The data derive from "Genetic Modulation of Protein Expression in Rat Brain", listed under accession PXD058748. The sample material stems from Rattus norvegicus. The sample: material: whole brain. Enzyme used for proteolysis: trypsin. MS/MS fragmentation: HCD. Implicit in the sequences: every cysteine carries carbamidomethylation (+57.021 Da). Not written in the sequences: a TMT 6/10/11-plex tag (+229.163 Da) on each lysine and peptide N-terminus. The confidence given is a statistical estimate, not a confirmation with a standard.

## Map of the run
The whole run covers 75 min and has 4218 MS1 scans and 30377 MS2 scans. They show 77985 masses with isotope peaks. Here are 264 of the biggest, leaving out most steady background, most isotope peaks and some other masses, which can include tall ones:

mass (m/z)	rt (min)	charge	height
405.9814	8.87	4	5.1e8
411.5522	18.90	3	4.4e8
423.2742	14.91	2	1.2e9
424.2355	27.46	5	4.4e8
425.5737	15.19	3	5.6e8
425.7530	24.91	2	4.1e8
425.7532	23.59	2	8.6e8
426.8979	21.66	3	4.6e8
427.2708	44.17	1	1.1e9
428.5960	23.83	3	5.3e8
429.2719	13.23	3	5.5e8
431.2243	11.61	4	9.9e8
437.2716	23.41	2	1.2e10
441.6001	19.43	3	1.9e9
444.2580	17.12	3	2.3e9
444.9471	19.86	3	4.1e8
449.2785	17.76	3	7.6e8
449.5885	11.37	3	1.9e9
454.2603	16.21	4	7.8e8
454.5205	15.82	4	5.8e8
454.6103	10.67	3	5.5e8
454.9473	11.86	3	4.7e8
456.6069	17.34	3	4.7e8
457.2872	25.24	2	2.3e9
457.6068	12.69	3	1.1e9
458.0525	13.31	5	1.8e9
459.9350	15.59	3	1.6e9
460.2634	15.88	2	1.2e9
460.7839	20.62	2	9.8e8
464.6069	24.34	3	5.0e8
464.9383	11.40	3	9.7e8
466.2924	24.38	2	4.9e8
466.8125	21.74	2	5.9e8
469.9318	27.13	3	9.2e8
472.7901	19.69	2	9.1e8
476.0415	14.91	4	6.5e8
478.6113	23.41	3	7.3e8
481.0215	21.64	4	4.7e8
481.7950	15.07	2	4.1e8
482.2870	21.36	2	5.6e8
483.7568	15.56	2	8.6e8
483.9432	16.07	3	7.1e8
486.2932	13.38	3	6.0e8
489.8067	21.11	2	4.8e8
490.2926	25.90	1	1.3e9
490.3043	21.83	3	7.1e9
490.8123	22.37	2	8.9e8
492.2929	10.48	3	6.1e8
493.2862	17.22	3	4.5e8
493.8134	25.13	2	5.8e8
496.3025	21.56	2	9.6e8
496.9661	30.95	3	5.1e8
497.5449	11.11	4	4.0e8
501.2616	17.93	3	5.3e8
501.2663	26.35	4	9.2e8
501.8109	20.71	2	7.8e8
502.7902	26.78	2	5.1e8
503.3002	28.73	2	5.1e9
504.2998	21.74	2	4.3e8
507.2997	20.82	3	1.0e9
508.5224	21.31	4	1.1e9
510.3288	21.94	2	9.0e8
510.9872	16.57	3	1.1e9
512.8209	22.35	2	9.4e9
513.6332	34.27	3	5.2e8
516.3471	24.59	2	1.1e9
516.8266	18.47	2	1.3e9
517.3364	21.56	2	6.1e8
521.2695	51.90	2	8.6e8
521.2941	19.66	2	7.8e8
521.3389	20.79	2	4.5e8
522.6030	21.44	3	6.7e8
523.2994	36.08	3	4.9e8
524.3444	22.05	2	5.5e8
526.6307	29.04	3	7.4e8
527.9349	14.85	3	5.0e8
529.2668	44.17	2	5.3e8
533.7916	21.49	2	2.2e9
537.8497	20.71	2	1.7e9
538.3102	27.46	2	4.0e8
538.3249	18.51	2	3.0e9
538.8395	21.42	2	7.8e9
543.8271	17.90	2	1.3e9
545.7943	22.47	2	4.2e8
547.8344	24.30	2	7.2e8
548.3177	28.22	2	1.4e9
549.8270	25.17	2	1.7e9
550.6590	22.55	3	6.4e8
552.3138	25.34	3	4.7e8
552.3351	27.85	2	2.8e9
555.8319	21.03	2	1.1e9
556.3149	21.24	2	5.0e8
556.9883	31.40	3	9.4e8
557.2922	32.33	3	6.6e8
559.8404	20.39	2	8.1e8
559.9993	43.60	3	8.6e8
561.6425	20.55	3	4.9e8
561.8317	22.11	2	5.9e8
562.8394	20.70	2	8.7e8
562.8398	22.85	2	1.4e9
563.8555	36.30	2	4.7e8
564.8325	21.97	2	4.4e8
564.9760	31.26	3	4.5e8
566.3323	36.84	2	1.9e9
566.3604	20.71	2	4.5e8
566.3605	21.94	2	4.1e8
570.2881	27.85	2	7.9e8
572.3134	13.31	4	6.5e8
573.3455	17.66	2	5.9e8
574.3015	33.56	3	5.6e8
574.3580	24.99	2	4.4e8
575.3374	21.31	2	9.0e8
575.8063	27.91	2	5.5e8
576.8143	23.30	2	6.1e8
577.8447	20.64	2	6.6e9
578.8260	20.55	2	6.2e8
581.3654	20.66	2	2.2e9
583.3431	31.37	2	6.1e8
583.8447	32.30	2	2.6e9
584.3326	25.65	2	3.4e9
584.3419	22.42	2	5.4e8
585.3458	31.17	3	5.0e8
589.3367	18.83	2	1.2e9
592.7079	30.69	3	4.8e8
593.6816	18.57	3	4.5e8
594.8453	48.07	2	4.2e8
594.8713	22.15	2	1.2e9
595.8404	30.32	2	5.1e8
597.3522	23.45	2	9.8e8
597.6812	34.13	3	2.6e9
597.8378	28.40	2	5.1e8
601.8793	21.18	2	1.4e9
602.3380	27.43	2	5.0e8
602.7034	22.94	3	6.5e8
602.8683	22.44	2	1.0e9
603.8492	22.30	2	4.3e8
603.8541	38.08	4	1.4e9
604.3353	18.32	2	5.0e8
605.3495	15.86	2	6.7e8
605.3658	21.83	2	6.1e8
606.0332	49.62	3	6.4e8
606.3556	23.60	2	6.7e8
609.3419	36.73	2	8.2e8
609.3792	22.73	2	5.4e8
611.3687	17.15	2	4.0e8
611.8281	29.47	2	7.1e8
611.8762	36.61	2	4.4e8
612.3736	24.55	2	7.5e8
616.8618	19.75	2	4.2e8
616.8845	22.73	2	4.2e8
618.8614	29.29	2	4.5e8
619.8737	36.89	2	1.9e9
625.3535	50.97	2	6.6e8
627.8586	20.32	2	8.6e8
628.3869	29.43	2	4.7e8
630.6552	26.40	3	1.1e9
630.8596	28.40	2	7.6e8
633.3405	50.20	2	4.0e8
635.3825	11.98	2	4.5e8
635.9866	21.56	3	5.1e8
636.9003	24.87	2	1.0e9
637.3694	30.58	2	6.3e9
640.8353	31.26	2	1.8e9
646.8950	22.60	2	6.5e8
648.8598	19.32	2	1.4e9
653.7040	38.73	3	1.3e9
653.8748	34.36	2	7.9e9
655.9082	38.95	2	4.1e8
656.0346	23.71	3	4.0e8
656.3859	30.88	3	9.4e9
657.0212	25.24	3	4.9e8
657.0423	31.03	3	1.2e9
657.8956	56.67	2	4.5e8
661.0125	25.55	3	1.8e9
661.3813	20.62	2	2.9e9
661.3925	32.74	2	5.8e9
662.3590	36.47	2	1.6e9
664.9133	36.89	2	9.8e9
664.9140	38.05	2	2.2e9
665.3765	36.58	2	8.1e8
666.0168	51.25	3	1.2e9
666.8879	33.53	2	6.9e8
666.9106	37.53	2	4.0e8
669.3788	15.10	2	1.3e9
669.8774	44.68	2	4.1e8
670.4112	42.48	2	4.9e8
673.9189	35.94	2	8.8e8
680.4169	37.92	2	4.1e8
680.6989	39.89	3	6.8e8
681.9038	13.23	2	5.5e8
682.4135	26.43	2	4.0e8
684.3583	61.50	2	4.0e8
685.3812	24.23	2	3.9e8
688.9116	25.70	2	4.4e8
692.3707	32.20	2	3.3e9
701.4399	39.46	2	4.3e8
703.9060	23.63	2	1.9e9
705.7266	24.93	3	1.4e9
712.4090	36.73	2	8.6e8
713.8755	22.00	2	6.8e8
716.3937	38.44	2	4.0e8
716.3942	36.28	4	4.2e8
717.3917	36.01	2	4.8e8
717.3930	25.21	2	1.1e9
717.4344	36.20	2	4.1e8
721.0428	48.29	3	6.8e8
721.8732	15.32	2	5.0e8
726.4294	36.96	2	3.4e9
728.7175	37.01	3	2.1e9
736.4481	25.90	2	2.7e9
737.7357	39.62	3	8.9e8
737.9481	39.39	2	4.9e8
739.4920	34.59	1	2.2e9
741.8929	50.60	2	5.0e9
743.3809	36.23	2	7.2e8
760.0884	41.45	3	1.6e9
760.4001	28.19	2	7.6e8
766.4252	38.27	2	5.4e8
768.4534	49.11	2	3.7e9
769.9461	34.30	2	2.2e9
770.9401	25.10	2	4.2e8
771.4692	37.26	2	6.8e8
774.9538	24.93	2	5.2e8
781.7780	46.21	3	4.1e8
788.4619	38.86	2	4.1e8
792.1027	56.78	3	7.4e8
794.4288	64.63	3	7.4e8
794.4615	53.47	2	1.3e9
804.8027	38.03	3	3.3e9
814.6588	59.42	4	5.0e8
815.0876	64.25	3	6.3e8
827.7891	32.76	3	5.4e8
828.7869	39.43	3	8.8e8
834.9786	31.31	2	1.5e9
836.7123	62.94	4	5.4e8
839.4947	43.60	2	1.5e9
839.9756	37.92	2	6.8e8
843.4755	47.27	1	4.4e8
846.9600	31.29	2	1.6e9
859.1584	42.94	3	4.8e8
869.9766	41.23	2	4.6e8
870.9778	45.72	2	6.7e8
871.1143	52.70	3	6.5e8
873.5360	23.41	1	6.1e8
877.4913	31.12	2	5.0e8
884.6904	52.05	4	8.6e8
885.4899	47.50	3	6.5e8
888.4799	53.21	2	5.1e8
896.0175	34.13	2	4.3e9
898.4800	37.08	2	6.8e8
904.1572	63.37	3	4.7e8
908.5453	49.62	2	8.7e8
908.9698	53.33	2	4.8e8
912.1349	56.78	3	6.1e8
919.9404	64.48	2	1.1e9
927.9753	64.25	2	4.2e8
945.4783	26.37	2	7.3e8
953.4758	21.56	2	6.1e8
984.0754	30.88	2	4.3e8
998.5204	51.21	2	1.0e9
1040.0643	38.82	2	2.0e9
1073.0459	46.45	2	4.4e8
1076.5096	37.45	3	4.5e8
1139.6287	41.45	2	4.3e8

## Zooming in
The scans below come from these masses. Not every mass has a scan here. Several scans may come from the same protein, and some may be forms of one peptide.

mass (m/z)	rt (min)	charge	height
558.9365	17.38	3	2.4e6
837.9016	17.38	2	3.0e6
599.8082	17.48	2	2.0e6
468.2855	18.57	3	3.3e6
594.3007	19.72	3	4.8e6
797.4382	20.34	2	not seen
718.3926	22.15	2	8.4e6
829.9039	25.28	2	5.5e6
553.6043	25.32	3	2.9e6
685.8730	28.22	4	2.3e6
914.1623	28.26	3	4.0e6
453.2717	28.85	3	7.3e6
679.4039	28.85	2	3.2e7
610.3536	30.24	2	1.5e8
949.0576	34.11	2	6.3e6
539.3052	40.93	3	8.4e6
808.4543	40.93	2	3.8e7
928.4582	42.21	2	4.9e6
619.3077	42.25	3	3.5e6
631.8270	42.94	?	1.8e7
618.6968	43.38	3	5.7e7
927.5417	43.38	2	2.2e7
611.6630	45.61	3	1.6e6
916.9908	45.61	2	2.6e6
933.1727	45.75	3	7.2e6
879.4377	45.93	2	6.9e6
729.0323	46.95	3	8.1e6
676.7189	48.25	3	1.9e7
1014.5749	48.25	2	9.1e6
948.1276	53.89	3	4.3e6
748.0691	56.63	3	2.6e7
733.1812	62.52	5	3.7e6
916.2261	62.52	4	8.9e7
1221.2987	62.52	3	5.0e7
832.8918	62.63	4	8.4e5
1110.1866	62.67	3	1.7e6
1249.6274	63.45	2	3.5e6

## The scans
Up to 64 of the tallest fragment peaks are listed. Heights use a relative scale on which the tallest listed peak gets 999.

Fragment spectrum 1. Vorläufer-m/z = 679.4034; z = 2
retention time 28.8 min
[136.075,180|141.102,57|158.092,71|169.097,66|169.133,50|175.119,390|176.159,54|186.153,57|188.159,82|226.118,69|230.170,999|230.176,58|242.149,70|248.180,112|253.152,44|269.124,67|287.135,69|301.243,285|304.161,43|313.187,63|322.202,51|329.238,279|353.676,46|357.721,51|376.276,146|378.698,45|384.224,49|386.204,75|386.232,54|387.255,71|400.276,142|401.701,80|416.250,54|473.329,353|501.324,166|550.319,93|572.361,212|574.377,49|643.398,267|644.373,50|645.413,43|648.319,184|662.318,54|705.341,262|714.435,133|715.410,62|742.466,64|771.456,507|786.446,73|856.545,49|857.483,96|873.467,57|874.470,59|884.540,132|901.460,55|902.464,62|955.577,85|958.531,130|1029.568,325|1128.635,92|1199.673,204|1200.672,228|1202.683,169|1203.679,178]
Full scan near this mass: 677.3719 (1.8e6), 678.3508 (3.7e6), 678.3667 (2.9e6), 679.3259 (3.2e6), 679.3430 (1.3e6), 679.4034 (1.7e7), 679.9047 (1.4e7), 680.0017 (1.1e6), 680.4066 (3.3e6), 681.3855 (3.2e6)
Plausible peptides:
  VATAAAGLAVER, probability 99%
From: Isoform 2 of Synaptotagmin-7 (Syt7, Q62747-2) (or a close relative)
Ions assigned: 175.119 y1+, 304.161 y2+, 644.373 y6+, 715.410 y7+, 786.446 y8+, 857.483 y9+, 958.531 y10+, 1029.568 y11+, 329.238 b1+, 400.276 b2+, 501.324 b3+, 572.361 b4+, 643.398 b5+, 714.435 b6+, 771.456 b7+, 884.540 b8+, 955.577 b9+, 158.092 y1-NH3+, 287.135 y2-NH3+, 386.204 y3-NH3+, 301.243 a1+, 473.329 a3+, 856.545 a8+, 242.149 int AGL, 313.187 int AAGL, 230.170 tag ion

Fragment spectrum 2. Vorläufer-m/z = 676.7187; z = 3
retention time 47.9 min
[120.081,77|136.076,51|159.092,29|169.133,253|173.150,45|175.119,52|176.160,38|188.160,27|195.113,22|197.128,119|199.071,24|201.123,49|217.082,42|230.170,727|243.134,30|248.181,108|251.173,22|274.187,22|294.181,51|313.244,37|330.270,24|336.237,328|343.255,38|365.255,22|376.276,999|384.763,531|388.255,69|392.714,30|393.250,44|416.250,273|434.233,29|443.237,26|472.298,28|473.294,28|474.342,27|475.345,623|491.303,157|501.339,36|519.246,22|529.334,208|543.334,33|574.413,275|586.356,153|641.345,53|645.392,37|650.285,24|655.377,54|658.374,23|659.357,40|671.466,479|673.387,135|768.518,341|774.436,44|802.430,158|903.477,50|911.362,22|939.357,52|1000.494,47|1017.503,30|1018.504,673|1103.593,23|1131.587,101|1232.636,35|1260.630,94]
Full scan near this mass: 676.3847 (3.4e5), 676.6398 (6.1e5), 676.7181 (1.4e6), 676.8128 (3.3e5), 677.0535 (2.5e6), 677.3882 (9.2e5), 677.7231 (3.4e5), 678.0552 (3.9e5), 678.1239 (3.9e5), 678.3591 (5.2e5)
Plausible peptides:
  WIGSETDLEPPVVK, probability 99%
From: Protein phosphatase 1 regulatory subunit 12A (Ppp1r12a, Q10728)
Ions assigned: 376.276 y1+, 475.345 y2+, 574.413 y3+, 671.466 y4+, 336.237 y4++, 768.518 y5+, 384.763 y5++, 416.250 b1+, 529.334 b2+, 586.356 b3+, 673.387 b4+, 802.430 b5+, 903.477 b6+, 1018.504 b7+, 1131.587 b8+, 1260.630 b9+, 655.377 b4-H2O+, 1000.494 b7-H2O+, 388.255 a1+, 501.339 a2+, 645.392 a4+, 774.436 a5+, 1103.593 a8+, 1232.636 a9+, 169.133 int PV-CO, 195.113 int PP, 197.128 int PV, 199.071 int SE-H2O, 217.082 int SE, 243.134 int LE, 294.181 int PPV, 393.250 int PPVV, 159.092 imm W, 230.170 tag ion

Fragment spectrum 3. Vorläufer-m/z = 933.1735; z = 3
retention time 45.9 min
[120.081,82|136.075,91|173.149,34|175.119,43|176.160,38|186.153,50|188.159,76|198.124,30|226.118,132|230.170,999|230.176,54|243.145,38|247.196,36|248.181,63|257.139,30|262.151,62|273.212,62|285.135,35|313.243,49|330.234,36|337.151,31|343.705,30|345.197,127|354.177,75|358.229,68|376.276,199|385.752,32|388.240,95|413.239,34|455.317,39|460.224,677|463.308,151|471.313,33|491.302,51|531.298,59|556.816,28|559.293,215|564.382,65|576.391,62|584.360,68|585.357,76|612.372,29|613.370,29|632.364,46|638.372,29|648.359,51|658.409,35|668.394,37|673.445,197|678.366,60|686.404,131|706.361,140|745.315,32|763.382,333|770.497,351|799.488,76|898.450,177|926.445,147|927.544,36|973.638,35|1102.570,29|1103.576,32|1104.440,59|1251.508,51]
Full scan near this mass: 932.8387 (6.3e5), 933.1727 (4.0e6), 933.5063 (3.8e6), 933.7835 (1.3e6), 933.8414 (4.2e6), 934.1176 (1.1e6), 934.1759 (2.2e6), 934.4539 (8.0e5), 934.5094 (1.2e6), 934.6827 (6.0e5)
Plausible peptides:
  DDVFGYPQQFEDKPPLSK, probability 99%
From: ubiquitinyl hydrolase 1 (Usp9x, A0A0G2K2C7)
Ions assigned: 376.276 y1+, 463.308 y2+, 576.391 y3+, 673.445 y4+, 770.497 y5+, 385.752 y5++, 564.382 y6++, 345.197 b1+, 460.224 b2+, 559.293 b3+, 706.361 b4+, 763.382 b5+, 926.445 b6+, 531.298 a3+, 678.366 a4+, 898.450 a6+, 198.124 int PQ-CO, 226.118 int PQ, 354.177 int PQQ, 455.317 int KP, 745.315 int PQQFED, 120.081 imm F, 136.075 imm Y, 230.170 tag ion

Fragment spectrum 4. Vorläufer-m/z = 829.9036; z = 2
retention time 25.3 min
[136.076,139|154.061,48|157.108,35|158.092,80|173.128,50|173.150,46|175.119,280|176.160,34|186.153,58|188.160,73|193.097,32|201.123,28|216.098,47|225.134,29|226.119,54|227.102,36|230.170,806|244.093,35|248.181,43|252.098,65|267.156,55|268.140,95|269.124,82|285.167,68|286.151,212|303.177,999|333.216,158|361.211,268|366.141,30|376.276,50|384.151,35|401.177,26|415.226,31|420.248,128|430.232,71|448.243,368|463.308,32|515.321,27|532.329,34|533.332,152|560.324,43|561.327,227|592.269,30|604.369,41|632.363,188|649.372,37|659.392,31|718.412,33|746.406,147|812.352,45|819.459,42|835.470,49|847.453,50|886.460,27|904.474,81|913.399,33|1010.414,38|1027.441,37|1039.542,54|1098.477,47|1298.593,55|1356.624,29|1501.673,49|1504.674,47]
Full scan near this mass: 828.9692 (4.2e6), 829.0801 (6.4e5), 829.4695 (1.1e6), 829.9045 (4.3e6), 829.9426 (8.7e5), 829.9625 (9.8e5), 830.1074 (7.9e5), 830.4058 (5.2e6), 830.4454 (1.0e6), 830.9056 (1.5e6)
Plausible peptides:
  MSLANTGYSSDQR, probability 99%
From: Ras-specific guanine nucleotide-releasing factor 1 (Rasgrf1, P28818)
Ions assigned: 175.119 y1+, 303.177 y2+, 592.269 y5+, 812.352 y7+, 913.399 y8+, 1027.441 y9+, 1098.477 y10+, 1298.593 y12+, 361.211 b1+, 448.243 b2+, 561.327 b3+, 632.363 b4+, 746.406 b5+, 847.453 b6+, 904.474 b7+, 1356.624 b11+, 157.108 y1-H2O+, 158.092 y1-NH3+, 285.167 y2-H2O+, 286.151 y2-NH3+, 401.177 y3-NH3+, 1010.414 y9-NH3+, 430.232 b2-H2O+, 886.460 b7-H2O+, 333.216 a1+, 420.248 a2+, 533.332 a3+, 604.369 a4+, 718.412 a5+, 819.459 a6+, 173.128 int SL-CO, 201.123 int SL, 216.098 int NT, 244.093 int DQ, 136.076 imm Y, 230.170 tag ion

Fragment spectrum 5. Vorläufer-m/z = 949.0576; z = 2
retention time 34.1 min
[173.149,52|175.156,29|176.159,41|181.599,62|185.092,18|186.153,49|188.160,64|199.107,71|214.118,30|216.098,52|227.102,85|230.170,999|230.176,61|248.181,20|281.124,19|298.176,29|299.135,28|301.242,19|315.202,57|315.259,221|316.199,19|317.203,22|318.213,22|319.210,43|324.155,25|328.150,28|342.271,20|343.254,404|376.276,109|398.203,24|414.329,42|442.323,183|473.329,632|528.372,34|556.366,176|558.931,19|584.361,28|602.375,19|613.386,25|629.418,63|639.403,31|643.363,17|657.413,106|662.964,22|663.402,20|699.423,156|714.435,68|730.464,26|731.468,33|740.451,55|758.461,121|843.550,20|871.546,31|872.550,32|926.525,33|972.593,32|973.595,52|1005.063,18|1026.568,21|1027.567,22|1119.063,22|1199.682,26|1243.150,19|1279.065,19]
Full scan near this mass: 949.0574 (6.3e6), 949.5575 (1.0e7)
Plausible peptides:
  LVNTTITPEPEPK, probability 99%
From: Leucine zipper protein 1 (Luzp1, Q9ESV1)
Ions assigned: 376.276 y1+, 473.329 y2+, 602.375 y3+, 699.423 y4+, 1026.568 y7+, 343.254 b1+, 442.323 b2+, 556.366 b3+, 657.413 b4+, 758.461 b5+, 871.546 b6+, 972.593 b7+, 584.361 y3-H2O+, 639.403 b4-H2O+, 740.451 b5-H2O+, 315.259 a1+, 414.329 a2+, 528.372 a3+, 629.418 a4+, 730.464 a5+, 843.550 a6+, 199.107 int TP, 214.118 int VN, 216.098 int NT, 227.102 int PE, 324.155 int PEP, 328.150 int TPE, 230.170 tag ion, 872.550 b6+ iso1, 1027.567 y7+ iso1

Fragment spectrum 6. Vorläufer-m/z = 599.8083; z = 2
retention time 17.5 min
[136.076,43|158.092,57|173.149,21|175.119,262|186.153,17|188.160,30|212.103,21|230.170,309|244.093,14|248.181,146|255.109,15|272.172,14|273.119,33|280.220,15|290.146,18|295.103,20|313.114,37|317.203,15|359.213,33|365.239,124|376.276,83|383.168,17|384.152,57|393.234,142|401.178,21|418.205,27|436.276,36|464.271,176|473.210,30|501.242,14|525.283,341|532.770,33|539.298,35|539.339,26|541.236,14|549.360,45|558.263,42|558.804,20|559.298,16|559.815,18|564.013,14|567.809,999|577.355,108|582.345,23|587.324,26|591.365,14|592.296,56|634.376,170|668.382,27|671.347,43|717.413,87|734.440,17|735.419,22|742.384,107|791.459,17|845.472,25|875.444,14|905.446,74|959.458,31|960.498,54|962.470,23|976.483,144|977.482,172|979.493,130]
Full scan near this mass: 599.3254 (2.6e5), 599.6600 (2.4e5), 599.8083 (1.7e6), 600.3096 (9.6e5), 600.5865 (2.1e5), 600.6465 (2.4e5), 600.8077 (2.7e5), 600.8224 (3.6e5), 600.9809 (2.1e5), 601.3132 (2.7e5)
Plausible peptides:
  YALGM(+15.99)QDR, probability 99%
From: Epithelial discoidin domain-containing receptor 1 (Ddr1, A6KT95)
Ions assigned: 175.119 y1+, 290.146 y2+, 418.205 y3+, 393.234 b1+, 464.271 b2+, 577.355 b3+, 634.376 b4+, 158.092 y1-NH3+, 273.119 y2-NH3+, 401.178 y3-NH3+, 501.242 y4-CH4SO+, 558.263 y5-CH4SO+, 671.347 y6-CH4SO+, 742.384 y7-CH4SO+, 717.413 b5-CH4SO+, 845.472 b6-CH4SO+, 960.498 b7-CH4SO+, 365.239 a1+, 436.276 a2+, 549.360 a3+, 567.809 p-CH4SO++, 136.076 imm Y, 230.170 tag ion

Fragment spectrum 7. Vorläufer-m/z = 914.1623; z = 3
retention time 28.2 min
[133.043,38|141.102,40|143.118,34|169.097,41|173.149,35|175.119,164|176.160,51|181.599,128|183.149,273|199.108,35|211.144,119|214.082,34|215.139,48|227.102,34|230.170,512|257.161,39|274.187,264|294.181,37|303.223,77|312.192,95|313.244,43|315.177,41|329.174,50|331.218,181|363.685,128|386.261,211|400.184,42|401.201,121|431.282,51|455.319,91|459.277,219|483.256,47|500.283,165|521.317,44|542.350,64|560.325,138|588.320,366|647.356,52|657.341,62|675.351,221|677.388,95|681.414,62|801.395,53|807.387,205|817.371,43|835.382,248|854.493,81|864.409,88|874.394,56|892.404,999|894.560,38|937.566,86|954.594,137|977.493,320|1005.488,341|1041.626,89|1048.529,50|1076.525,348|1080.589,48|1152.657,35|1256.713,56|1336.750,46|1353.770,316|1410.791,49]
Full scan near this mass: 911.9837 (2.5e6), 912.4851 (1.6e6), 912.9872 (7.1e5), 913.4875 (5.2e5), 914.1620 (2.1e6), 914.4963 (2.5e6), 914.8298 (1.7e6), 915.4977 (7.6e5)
Plausible peptides:
  TQESCGIAPLTPSQSPKPEVR, probability 99%
From: Heat shock protein family A (Hsp70) member 12B (Hspa12b, A0A8I5Y935)
Ions assigned: 175.119 y1+, 274.187 y2+, 500.283 y4+, 954.594 y6+, 1041.626 y7+, 521.317 y7++, 1256.713 y9+, 1353.770 y10+, 677.388 y10++, 331.218 b1+, 459.277 b2+, 588.320 b3+, 675.351 b4+, 835.382 b5+, 892.404 b6+, 1005.488 b7+, 1076.525 b8+, 257.161 y2-NH3+, 483.256 y4-NH3+, 937.566 y6-NH3+, 1152.657 y8-NH3+, 1336.750 y10-NH3+, 657.341 b4-H2O+, 817.371 b5-H2O+, 874.394 b6-H2O+, 303.223 a1+, 431.282 a2+, 560.325 a3+, 647.356 a4+, 807.387 a5+, 864.409 a6+, 977.493 a7+, 1048.529 a8+, 141.102 int AP-CO, 169.097 int AP, 183.149 int PL-CO, 199.108 int TP, 211.144 int PL, 215.139 int LT, 227.102 int PE, 294.181 int PLT-H2O, 312.192 int PLT, 400.184 int PSQS, 455.319 int PK, 542.350 int SPK, 681.414 int PKPE, 854.493 int PSQSPK, 133.043 imm C(cam), 230.170 tag ion

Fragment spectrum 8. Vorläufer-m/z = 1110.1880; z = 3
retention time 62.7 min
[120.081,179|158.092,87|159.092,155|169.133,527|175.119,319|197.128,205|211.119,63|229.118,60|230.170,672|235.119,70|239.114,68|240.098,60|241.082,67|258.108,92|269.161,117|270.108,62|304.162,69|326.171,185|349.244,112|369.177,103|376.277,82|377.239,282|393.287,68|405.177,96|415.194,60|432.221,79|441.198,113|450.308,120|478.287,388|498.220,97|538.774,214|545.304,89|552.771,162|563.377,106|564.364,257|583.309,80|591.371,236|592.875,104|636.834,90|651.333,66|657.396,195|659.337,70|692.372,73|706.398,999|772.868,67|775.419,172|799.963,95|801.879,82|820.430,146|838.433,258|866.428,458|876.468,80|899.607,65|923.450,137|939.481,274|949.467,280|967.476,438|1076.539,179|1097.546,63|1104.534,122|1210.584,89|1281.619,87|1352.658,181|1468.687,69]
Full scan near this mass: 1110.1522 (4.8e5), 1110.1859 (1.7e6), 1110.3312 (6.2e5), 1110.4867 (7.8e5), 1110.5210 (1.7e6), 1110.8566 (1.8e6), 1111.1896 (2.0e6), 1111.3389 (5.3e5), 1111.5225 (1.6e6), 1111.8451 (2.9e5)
Plausible peptides:
  FTLDCTHPVEDGIM(+15.99)DAANFEQFLQER, probability 99%
From: Large ribosomal subunit protein eL22 (Rpl22, P47198)
Ions assigned: 175.119 y1+, 304.162 y2+, 432.221 y3+, 545.304 y4+, 692.372 y5+, 820.430 y6+, 949.467 y7+, 1210.584 y9+, 1281.619 y10+, 1352.658 y11+, 377.239 b1+, 478.287 b2+, 591.371 b3+, 706.398 b4+, 866.428 b5+, 967.476 b6+, 1104.534 b7+, 552.771 b7++, 772.868 b11++, 158.092 y1-NH3+, 415.194 y3-NH3+, 349.244 a1+, 563.377 a3+, 838.433 a5+, 939.481 a6+, 1076.539 a7+, 169.133 int PV-CO, 197.128 int PV, 211.119 int TH-CO, 229.118 int LD, 235.119 int HP, 239.114 int TH, 240.098 int EQ-H2O, 258.108 int EQ, 326.171 int PVE, 405.177 int FEQ, 441.198 int PVED, 498.220 int PVEDG, 120.081 imm F, 230.170 tag ion

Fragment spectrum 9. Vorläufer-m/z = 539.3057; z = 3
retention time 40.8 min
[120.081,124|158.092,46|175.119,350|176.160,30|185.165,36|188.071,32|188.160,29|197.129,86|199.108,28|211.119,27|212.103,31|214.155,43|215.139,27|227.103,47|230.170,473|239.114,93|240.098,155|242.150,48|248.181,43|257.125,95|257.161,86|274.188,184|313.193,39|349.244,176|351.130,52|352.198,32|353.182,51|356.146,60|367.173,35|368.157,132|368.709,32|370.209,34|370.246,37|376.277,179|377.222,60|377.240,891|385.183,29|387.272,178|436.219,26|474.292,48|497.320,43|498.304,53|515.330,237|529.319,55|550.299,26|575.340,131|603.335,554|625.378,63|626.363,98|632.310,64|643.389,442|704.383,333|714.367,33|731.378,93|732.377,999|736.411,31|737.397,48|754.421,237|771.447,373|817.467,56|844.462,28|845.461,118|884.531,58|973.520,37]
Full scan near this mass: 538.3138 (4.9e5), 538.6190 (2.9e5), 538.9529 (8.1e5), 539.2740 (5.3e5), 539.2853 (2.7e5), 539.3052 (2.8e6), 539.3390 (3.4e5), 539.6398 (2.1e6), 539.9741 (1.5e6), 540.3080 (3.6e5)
Plausible peptides:
  FPEEIQQQIVR, probability 99%
From: Adaptor related protein complex 3 subunit sigma 2 (Ap3s2, A0A0G2K302)
Ions assigned: 175.119 y1+, 274.188 y2+, 387.272 y3+, 515.330 y4+, 643.389 y5+, 771.447 y6+, 884.531 y7+, 377.240 b1+, 474.292 b2+, 603.335 b3+, 732.377 b4+, 845.461 b5+, 973.520 b6+, 158.092 y1-NH3+, 257.161 y2-NH3+, 370.246 y3-NH3+, 497.320 y4-H2O+, 498.304 y4-NH3+, 626.363 y5-NH3+, 754.421 y6-NH3+, 714.367 b4-H2O+, 349.244 a1+, 575.340 a3+, 704.383 a4+, 817.467 a5+, 199.108 int PE-CO, 214.155 int IQ-CO, 227.103 int PE, 242.150 int IQ, 257.125 int QQ, 356.146 int PEE, 370.209 int IQQ, 385.183 int QQQ, 120.081 imm F, 230.170 tag ion

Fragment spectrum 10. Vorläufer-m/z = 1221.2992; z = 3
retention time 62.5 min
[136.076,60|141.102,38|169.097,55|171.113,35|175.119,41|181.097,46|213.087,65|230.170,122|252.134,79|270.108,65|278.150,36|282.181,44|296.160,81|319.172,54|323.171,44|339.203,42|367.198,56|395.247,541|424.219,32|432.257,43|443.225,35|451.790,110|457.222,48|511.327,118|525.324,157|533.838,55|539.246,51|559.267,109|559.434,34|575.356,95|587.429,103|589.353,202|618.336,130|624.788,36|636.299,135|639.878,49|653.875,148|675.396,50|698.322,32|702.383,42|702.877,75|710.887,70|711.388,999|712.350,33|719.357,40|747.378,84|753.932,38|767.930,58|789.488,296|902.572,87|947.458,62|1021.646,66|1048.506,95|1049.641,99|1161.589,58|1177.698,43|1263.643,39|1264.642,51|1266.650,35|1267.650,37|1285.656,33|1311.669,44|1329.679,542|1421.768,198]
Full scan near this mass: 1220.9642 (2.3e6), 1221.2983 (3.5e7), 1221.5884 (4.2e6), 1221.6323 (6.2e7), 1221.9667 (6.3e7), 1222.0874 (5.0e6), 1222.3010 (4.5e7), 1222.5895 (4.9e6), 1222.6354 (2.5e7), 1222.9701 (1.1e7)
Plausible peptides:
  KSDLFQEDLYPPTAGPDPALTAEEWLSGR, probability 99%
From: Coronin-1A (Coro1a, Q91ZN1)
Ions assigned: 175.119 y1+, 319.172 y3+, 432.257 y4+, 618.336 y5+, 747.378 y6+, 947.458 y8+, 1048.506 y9+, 1161.589 y10+, 1329.679 y12+, 587.429 b1+, 789.488 b3+, 395.247 b3++, 902.572 b4+, 451.790 b4++, 1049.641 b5+, 525.324 b5++, 1177.698 b6+, 589.353 b6++, 653.875 b7++, 1421.768 b8+, 711.388 b8++, 767.930 b9++, 1311.669 y12-H2O+, 702.383 b8-H2O++, 702.877 b8-NH3++, 559.434 a1+, 1021.646 a5+, 141.102 int PA-CO, 169.097 int PA, 213.087 int PD, 270.108 int GPD, 278.150 int PPT-H2O, 282.181 int PAL, 296.160 int PPT, 367.198 int PPTA, 424.219 int PPTAG, 539.246 int PTAGPD, 136.076 imm Y, 230.170 tag ion

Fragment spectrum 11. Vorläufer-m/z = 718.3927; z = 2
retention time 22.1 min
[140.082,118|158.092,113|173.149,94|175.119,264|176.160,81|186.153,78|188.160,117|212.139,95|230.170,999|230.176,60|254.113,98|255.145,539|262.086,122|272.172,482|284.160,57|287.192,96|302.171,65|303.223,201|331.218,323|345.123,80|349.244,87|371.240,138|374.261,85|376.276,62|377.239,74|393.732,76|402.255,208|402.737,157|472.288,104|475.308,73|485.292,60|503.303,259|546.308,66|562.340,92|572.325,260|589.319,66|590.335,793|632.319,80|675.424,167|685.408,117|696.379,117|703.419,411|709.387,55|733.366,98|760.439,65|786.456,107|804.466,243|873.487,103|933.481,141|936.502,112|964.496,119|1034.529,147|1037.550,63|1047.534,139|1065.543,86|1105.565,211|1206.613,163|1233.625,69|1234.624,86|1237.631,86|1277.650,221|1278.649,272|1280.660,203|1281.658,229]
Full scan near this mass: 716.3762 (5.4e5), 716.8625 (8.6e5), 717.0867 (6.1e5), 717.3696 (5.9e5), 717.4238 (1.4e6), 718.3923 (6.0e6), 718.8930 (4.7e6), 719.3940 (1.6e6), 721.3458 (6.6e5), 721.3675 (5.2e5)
Plausible peptides:
  TATSITCTVPR, probability 99%
From: Plexin-D1 (Plxnd1, D4AA77)
Ions assigned: 175.119 y1+, 272.172 y2+, 371.240 y3+, 472.288 y4+, 632.319 y5+, 733.366 y6+, 933.481 y8+, 1034.529 y9+, 1105.565 y10+, 331.218 b1+, 402.255 b2+, 503.303 b3+, 590.335 b4+, 703.419 b5+, 804.466 b6+, 964.496 b7+, 1065.543 b8+, 158.092 y1-NH3+, 255.145 y2-NH3+, 485.292 b3-H2O+, 572.325 b4-H2O+, 685.408 b5-H2O+, 786.456 b6-H2O+, 1047.534 b8-H2O+, 303.223 a1+, 374.261 a2+, 475.308 a3+, 562.340 a4+, 675.424 a5+, 936.502 a7+, 1037.550 a8+, 709.387 p-H2O++, 262.086 int TC, 284.160 int TSI-H2O, 302.171 int TSI, 230.170 tag ion

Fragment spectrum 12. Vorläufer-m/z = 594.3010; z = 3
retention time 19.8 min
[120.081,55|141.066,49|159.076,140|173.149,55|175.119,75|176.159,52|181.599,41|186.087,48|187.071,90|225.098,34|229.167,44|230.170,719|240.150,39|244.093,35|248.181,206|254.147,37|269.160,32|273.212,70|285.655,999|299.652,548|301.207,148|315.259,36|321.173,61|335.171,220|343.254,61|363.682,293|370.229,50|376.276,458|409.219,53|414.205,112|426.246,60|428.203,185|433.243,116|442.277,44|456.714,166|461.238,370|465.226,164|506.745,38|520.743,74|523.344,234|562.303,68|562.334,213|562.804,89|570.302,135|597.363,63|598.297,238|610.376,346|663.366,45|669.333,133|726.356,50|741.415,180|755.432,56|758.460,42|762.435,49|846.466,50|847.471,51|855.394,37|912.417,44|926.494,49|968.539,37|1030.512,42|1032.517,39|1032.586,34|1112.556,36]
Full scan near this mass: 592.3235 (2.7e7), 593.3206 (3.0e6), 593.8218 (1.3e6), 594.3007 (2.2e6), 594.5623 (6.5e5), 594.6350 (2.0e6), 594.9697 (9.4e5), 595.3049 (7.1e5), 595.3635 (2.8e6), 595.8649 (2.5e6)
Plausible peptides:
  ACHAGEGQMSFK, probability 99%
From: Rho guanine nucleotide exchange factor 12 (Arhgef12, Q5BMA6)
Ions assigned: 376.276 y1+, 523.344 y2+, 610.376 y3+, 741.415 y4+, 926.494 y6+, 1112.556 y8+, 301.207 b1+, 461.238 b2+, 598.297 b3+, 299.652 b3++, 669.333 b4+, 335.171 b4++, 726.356 b5+, 363.682 b5++, 855.394 b6+, 428.203 b6++, 912.417 b7+, 456.714 b7++, 520.743 b8++, 273.212 a1+, 433.243 a2+, 570.302 a3+, 159.076 int GE-CO, 186.087 int GQ, 187.071 int GE, 244.093 int GEG, 120.081 imm F, 230.170 tag ion

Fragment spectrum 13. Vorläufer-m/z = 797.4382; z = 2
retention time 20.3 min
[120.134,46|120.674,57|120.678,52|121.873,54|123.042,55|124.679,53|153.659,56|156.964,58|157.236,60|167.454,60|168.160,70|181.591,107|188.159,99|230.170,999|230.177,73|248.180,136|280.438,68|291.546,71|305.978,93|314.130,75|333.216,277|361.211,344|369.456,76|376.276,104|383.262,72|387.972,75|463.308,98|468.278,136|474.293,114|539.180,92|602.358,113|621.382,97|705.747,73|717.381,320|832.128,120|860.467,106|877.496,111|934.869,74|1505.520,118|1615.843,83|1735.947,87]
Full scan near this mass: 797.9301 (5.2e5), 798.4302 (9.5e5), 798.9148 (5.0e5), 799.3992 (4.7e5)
Plausible peptides:
  MLQDQQGTSK, probability 95%
From: Patatin-like phospholipase domain-containing protein 7 (Pnpla7, Q5BK26)
Ions assigned: 376.276 y1+, 463.308 y2+, 621.382 y4+, 877.496 y6+, 361.211 b1+, 474.293 b2+, 602.358 b3+, 717.381 b4+, 860.467 y6-NH3+, 333.216 a1+, 230.170 tag ion

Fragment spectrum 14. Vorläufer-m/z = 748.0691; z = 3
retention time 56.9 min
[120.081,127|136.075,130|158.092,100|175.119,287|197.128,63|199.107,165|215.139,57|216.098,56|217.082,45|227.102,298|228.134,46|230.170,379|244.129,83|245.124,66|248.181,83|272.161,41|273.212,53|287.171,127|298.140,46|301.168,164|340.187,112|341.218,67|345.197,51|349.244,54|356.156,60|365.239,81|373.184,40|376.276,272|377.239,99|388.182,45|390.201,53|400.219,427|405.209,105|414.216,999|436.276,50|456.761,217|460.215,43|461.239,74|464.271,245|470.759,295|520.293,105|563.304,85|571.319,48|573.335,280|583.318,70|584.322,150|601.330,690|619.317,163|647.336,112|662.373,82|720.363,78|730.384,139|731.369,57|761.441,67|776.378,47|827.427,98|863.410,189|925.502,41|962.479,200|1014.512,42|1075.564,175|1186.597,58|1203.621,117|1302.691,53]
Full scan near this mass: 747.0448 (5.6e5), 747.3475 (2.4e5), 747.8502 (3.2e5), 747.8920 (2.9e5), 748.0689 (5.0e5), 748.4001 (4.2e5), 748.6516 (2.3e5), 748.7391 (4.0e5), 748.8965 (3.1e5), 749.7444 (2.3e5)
Plausible peptides:
  FSHPEIVQLVSELETER, probability 99%
From: 5'-deoxynucleotidase HDDC2 (Hddc2, A6JUR8)
Ions assigned: 175.119 y1+, 405.209 y3+, 647.336 y5+, 776.378 y6+, 863.410 y7+, 962.479 y8+, 1075.564 y9+, 1203.621 y10+, 1302.691 y11+, 377.239 b1+, 464.271 b2+, 601.330 b3+, 301.168 b3++, 827.427 b5+, 414.216 b5++, 470.759 b6++, 520.293 b7++, 584.322 b8++, 158.092 y1-NH3+, 388.182 y3-NH3+, 1186.597 y10-NH3+, 583.318 b3-H2O+, 349.244 a1+, 436.276 a2+, 573.335 a3+, 199.107 int PE-CO, 217.082 int SE, 227.102 int PE, 228.134 int VQ, 340.187 int PEI, 341.218 int IVQ, 120.081 imm F, 230.170 tag ion

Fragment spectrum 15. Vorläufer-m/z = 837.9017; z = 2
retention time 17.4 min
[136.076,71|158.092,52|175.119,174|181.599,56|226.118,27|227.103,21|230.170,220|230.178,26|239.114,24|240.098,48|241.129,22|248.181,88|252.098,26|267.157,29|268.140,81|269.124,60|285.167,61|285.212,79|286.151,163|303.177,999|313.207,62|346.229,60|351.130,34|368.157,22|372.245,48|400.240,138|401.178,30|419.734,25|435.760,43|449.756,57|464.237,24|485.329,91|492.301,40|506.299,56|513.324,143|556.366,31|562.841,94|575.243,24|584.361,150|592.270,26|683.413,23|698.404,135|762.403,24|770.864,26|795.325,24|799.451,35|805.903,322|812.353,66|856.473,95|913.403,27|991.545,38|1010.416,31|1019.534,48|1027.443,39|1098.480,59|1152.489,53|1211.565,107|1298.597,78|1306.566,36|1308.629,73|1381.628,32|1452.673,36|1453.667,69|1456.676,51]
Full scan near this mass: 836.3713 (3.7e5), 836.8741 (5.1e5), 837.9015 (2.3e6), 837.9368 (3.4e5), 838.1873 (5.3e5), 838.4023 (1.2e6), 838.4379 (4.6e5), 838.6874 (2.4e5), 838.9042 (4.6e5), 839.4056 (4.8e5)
Against scan 4, the neutral mass is about 16.00 Da heavier. The peaks in common include that scan's y1+, y2+, y5+, y7+, y8+, y9+, y10+ and y12+. Moved by the same mass: that scan's b2+ to 464.237, b5+ to 762.403.
Plausible peptides:
  M(+15.99)SLANTGYSSDQR, probability 99%
From: Ras-specific guanine nucleotide-releasing factor 1 (Rasgrf1, P28818)
Ions assigned: 175.119 y1+, 303.177 y2+, 592.270 y5+, 812.353 y7+, 913.403 y8+, 1027.443 y9+, 1098.480 y10+, 1211.565 y11+, 1298.597 y12+, 464.237 b2+, 762.403 b5+, 158.092 y1-NH3+, 285.167 y2-H2O+, 286.151 y2-NH3+, 401.178 y3-NH3+, 575.243 y5-NH3+, 795.325 y7-NH3+, 1010.416 y9-NH3+, 400.240 b2-CH4SO+, 513.324 b3-CH4SO+, 584.361 b4-CH4SO+, 698.404 b5-CH4SO+, 799.451 b6-CH4SO+, 856.473 b7-CH4SO+, 1019.534 b8-CH4SO+, 1308.629 b11-CH4SO+, 805.903 p-CH4SO++, 136.076 imm Y, 230.170 tag ion

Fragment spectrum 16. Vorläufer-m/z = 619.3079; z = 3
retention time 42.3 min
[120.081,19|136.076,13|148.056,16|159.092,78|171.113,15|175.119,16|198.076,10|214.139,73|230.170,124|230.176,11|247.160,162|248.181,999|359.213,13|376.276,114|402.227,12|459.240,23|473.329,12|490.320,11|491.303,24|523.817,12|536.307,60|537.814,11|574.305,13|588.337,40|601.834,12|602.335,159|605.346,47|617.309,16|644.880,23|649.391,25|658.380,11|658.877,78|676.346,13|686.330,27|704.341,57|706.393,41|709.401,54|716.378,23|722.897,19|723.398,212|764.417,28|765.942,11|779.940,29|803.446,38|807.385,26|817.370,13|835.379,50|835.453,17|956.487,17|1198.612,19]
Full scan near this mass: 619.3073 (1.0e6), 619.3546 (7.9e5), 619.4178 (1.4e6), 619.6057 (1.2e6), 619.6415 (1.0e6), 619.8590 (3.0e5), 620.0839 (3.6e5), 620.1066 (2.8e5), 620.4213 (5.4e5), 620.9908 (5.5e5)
Plausible peptides:
  GGDGTSMWADLCK, probability 99%
From: Adiponectin i (C1ql2, A0A9K3Y724)
Ions assigned: 376.276 y1+, 536.307 y2+, 649.391 y3+, 764.417 y4+, 835.453 y5+, 459.240 b3+, 617.309 b5+, 704.341 b6+, 835.379 b7+, 686.330 b6-H2O+, 817.370 b7-H2O+, 676.346 a6+, 807.385 a7+, 159.092 imm W, 230.170 tag ion

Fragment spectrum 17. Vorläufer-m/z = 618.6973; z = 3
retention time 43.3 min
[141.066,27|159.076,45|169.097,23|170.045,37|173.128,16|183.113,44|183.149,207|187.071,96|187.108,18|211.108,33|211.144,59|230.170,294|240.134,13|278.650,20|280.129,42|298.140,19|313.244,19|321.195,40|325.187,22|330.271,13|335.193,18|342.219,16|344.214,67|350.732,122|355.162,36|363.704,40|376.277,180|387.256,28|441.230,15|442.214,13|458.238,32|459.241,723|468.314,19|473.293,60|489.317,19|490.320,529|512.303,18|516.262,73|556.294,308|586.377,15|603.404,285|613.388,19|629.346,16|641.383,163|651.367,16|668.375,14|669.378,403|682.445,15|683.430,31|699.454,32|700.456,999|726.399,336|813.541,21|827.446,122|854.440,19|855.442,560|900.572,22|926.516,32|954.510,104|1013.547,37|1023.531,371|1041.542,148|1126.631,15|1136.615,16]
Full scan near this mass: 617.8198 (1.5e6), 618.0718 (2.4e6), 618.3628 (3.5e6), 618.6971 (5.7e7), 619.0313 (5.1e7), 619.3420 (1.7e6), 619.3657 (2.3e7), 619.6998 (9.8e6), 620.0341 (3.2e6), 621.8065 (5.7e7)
Plausible peptides:
  NDPIGEVSIPLNK, probability 99%
From: Isoform 2 of Synaptotagmin-7 (Syt7, Q62747-2) (or a close relative)
Ions assigned: 376.277 y1+, 490.320 y2+, 603.404 y3+, 700.456 y4+, 350.732 y4++, 813.541 y5+, 900.572 y6+, 344.214 b1+, 459.241 b2+, 556.294 b3+, 669.378 b4+, 726.399 b5+, 855.442 b6+, 954.510 b7+, 1041.542 b8+, 473.293 y2-NH3+, 586.377 y3-NH3+, 682.445 y4-H2O+, 683.430 y4-NH3+, 342.219 y4-NH3++, 641.383 y10-NH3++, 441.230 b2-H2O+, 442.214 b2-NH3+, 651.367 b4-H2O+, 1023.531 b8-H2O+, 1136.615 b9-H2O+, 827.446 a6+, 926.516 a7+, 1013.547 a8+, 159.076 int GE-CO, 169.097 int VS-H2O, 183.149 int PI-CO, 187.071 int GE, 187.108 int VS, 211.144 int PI, 325.187 int PLN, 230.170 tag ion

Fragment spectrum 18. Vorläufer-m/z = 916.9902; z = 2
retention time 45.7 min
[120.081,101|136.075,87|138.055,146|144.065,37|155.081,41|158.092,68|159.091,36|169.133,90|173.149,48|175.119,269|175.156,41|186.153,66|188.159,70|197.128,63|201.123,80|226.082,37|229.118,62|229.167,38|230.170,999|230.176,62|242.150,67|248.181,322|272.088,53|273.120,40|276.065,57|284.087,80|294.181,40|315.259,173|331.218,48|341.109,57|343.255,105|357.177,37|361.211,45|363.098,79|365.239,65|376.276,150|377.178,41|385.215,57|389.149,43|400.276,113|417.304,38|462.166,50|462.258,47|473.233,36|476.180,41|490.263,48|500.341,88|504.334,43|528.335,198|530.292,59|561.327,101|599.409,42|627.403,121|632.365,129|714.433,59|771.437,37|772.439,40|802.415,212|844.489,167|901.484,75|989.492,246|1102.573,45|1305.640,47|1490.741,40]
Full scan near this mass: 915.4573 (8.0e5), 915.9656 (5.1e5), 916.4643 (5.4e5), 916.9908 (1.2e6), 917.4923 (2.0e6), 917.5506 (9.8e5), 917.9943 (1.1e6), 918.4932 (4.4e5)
Plausible peptides:
  IGQVSCDIQIISDR, probability 99%
From: Plexin-D1 (Plxnd1, D4AA77)
Ions assigned: 175.119 y1+, 377.178 y3+, 490.263 y4+, 844.489 y7+, 1305.640 y11+, 343.255 b1+, 400.276 b2+, 528.335 b3+, 627.403 b4+, 714.433 b5+, 989.492 b7+, 1102.573 b8+, 158.092 y1-NH3+, 273.120 y2-NH3+, 473.233 y4-NH3+, 315.259 a1+, 500.341 a3+, 599.409 a4+, 357.177 int DIQ, 363.098 int SCD, 389.149 int CDI, 462.166 int VSCD, 476.180 int SCDI, 230.170 tag ion

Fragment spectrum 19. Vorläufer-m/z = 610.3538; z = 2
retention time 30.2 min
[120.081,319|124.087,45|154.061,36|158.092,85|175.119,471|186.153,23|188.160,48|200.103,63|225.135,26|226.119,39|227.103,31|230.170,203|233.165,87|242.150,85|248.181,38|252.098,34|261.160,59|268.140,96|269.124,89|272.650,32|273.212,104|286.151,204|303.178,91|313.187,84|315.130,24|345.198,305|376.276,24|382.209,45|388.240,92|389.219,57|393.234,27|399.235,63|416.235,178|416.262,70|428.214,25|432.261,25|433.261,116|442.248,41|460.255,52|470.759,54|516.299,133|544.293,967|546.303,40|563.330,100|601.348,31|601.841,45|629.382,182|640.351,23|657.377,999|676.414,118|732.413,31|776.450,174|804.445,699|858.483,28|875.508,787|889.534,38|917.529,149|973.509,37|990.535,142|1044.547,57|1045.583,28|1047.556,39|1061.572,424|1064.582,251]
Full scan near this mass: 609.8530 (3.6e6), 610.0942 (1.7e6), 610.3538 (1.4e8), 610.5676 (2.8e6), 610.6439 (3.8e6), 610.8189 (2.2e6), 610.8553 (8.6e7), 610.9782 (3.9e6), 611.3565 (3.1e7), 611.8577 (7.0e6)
Plausible peptides:
  DAQLFIQR, probability 99%
From: Catalase (Cat, P04762)
Ions assigned: 175.119 y1+, 303.178 y2+, 416.262 y3+, 563.330 y4+, 676.414 y5+, 875.508 y7+, 345.198 b1+, 416.235 b2+, 544.293 b3+, 657.377 b4+, 804.445 b5+, 917.529 b6+, 1045.583 b7+, 158.092 y1-NH3+, 286.151 y2-NH3+, 399.235 y3-NH3+, 546.303 y4-NH3+, 858.483 y7-NH3+, 640.351 b4-NH3+, 388.240 a2+, 516.299 a3+, 629.382 a4+, 776.450 a5+, 889.534 a6+, 601.348 p-H2O++, 601.841 p-NH3++, 200.103 int AQ, 233.165 int LF-CO, 242.150 int QL, 261.160 int LF, 313.187 int AQL, 389.219 int QLF, 460.255 int AQLF, 120.081 imm F, 230.170 tag ion

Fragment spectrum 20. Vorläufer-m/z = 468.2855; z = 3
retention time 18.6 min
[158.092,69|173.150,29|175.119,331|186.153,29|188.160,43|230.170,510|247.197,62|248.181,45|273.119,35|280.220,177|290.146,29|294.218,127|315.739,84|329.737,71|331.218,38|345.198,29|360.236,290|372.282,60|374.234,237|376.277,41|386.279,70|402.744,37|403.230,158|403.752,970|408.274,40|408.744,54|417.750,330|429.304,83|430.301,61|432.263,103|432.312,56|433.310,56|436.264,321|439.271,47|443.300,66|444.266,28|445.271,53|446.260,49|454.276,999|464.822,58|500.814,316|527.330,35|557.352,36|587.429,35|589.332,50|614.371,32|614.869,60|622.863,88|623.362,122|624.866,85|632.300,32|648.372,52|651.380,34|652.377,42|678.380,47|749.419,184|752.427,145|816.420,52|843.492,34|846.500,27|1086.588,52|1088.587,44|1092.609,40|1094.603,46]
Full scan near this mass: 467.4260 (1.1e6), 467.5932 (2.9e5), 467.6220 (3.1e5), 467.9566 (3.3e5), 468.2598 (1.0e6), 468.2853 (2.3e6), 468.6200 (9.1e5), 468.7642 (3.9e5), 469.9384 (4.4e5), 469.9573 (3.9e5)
Plausible peptides:
  KAINDLDR, probability 99%
From: Isoform 2 of Synaptotagmin-7 (Syt7, Q62747-2) (or a close relative)
Ions assigned: 175.119 y1+, 290.146 y2+, 403.230 y3+, 632.300 y5+, 816.420 y7+, 587.429 b1+, 294.218 b1++, 329.737 b2++, 386.279 b3++, 443.300 b4++, 500.814 b5++, 557.352 b6++, 614.869 b7++, 158.092 y1-NH3+, 273.119 y2-NH3+, 230.170 tag ion

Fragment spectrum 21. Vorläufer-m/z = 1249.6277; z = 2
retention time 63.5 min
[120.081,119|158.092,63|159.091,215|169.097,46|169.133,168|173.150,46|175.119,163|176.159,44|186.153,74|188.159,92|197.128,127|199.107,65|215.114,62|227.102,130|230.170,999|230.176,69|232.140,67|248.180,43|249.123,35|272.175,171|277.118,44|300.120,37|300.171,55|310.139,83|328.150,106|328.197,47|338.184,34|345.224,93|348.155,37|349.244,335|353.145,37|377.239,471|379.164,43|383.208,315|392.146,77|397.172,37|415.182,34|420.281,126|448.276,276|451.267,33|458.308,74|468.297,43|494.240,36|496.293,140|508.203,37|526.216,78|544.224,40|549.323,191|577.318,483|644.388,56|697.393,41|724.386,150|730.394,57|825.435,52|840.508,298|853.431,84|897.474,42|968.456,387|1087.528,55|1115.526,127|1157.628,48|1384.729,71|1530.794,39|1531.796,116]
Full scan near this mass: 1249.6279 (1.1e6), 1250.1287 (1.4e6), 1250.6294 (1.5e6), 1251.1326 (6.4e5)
Plausible peptides:
  FAEFEDFPETSEPVWILGR, probability 99%
From: Cysteine protease ATG4B (Atg4b, A0A0G2QC33)
Ions assigned: 175.119 y1+, 232.140 y2+, 345.224 y3+, 458.308 y4+, 644.388 y5+, 840.508 y7+, 1157.628 y10+, 1530.794 y13+, 377.239 b1+, 448.276 b2+, 577.318 b3+, 724.386 b4+, 853.431 b5+, 968.456 b6+, 1115.526 b7+, 158.092 y1-NH3+, 215.114 y2-NH3+, 328.197 y3-NH3+, 349.244 a1+, 420.281 a2+, 549.323 a3+, 825.435 a5+, 1087.528 a7+, 169.133 int PV-CO, 197.128 int PV, 199.107 int PE-CO, 227.102 int PE, 249.123 int EF-CO, 272.175 int WI-CO, 277.118 int EF, 300.171 int WI, 310.139 int PET-H2O, 328.150 int PET, 348.155 int AEF, 383.208 int PVW, 392.146 int FED, 415.182 int PETS, 496.293 int PVWI, 544.224 int PETSE, 120.081 imm F, 159.091 imm W, 230.170 tag ion

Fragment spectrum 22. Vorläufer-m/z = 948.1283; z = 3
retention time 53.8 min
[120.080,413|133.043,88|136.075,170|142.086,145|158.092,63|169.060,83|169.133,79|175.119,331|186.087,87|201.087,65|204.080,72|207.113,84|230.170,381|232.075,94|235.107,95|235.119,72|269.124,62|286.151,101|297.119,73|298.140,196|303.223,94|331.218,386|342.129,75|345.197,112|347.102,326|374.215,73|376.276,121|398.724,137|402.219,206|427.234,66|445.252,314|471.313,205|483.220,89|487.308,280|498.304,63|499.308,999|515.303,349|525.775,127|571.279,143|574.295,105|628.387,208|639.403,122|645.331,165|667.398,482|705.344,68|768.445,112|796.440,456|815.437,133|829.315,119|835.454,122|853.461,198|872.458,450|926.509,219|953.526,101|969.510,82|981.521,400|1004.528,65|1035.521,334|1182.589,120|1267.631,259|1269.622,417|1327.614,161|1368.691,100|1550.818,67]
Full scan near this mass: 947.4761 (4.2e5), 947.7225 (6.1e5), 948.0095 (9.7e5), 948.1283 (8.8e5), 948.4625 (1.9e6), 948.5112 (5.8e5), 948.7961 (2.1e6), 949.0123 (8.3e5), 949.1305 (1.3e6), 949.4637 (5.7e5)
Plausible peptides:
  TPAPAEGQCADFVSFYGGLAEAAQR, probability 99%
From: Malonyl-CoA decarboxylase, mitochondrial (Mlycd, Q920F5)
Ions assigned: 175.119 y1+, 374.215 y3+, 445.252 y4+, 574.295 y5+, 645.331 y6+, 815.437 y8+, 872.458 y9+, 1035.521 y10+, 1182.589 y11+, 1269.622 y12+, 1368.691 y13+, 331.218 b1+, 499.308 b3+, 667.398 b5+, 796.440 b6+, 853.461 b7+, 981.521 b8+, 1327.614 b11+, 158.092 y1-NH3+, 286.151 y2-NH3+, 835.454 b7-H2O+, 303.223 a1+, 471.313 a3+, 639.403 a5+, 768.445 a6+, 953.526 a8+, 186.087 int GQ, 201.087 int AE, 204.080 int CA-CO, 207.113 int SF-CO, 232.075 int CA, 235.107 int SF, 298.140 int PAE, 347.102 int CAD, 483.220 int PAEGQ, 120.080 imm F, 133.043 imm C(cam), 136.075 imm Y, 230.170 tag ion

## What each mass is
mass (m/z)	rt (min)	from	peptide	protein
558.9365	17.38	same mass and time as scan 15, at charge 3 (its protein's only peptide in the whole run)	M(+15.99)SLANTGYSSDQR	Rasgrf1 (rests on one peptide)
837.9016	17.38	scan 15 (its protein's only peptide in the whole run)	M(+15.99)SLANTGYSSDQR	Rasgrf1 (rests on one peptide)
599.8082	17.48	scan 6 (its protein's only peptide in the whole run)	YALGM(+15.99)QDR	Ddr1 (rests on one peptide)
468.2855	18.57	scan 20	KAINDLDR	Syt7 (or a close relative)
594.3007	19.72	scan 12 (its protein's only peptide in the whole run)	ACHAGEGQMSFK	Arhgef12 (rests on one peptide)
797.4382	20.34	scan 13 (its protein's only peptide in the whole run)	MLQDQQGTSK	Pnpla7 (rests on one peptide)
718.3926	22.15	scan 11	TATSITCTVPR	Plxnd1
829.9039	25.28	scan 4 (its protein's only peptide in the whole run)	MSLANTGYSSDQR	Rasgrf1 (rests on one peptide)
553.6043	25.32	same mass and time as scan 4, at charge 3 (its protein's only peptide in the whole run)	MSLANTGYSSDQR	Rasgrf1 (rests on one peptide)
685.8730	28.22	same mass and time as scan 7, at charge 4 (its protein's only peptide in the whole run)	TQESCGIAPLTPSQSPKPEVR	Hspa12b (rests on one peptide)
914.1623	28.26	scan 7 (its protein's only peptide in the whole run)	TQESCGIAPLTPSQSPKPEVR	Hspa12b (rests on one peptide)
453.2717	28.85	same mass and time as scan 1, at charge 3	VATAAAGLAVER	Syt7 (or a close relative)
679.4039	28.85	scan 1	VATAAAGLAVER	Syt7 (or a close relative)
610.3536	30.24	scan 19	DAQLFIQR	Cat
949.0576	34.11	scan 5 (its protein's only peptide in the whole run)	LVNTTITPEPEPK	Luzp1 (rests on one peptide)
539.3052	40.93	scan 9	FPEEIQQQIVR	Ap3s2
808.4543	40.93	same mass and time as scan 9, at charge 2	FPEEIQQQIVR	Ap3s2
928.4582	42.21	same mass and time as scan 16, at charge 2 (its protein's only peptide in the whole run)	GGDGTSMWADLCK	C1ql2 (rests on one peptide)
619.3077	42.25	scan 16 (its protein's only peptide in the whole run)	GGDGTSMWADLCK	C1ql2 (rests on one peptide)
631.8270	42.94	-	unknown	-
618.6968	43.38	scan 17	NDPIGEVSIPLNK	Syt7 (or a close relative)
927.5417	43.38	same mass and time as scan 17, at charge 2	NDPIGEVSIPLNK	Syt7 (or a close relative)
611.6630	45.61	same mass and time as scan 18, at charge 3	IGQVSCDIQIISDR	Plxnd1
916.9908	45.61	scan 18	IGQVSCDIQIISDR	Plxnd1
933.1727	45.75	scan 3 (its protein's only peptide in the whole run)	DDVFGYPQQFEDKPPLSK	Usp9x (rests on one peptide)
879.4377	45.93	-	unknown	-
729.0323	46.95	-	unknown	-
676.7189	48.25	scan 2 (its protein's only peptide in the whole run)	WIGSETDLEPPVVK	Ppp1r12a (rests on one peptide)
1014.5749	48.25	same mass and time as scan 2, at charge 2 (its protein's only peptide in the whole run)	WIGSETDLEPPVVK	Ppp1r12a (rests on one peptide)
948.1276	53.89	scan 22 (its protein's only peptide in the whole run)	TPAPAEGQCADFVSFYGGLAEAAQR	Mlycd (rests on one peptide)
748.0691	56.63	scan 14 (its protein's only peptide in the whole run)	FSHPEIVQLVSELETER	Hddc2 (rests on one peptide)
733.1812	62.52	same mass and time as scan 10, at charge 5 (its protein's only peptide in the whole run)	KSDLFQEDLYPPTAGPDPALTAEEWLSGR	Coro1a (rests on one peptide)
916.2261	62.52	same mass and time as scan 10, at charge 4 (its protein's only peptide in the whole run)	KSDLFQEDLYPPTAGPDPALTAEEWLSGR	Coro1a (rests on one peptide)
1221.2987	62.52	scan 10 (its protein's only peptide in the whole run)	KSDLFQEDLYPPTAGPDPALTAEEWLSGR	Coro1a (rests on one peptide)
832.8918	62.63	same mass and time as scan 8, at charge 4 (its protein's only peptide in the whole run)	FTLDCTHPVEDGIM(+15.99)DAANFEQFLQER	Rpl22 (rests on one peptide)
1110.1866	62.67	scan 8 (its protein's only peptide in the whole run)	FTLDCTHPVEDGIM(+15.99)DAANFEQFLQER	Rpl22 (rests on one peptide)
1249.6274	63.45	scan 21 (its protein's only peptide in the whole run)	FAEFEDFPETSEPVWILGR	Atg4b (rests on one peptide)

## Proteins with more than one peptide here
- Scans 1, 17 and 20: 3 peptides of Isoform 2 of Synaptotagmin-7 (Syt7, Q62747-2). These scans cover residues 69-76, 125-136 and 516-528 of its 687 residues. Each could also come from a close relative.
- Scans 11 and 18: 2 peptides of Plexin-D1 (Plxnd1, D4AA77). These scans cover residues 1101-1111 and 1288-1301 of its 1996 residues.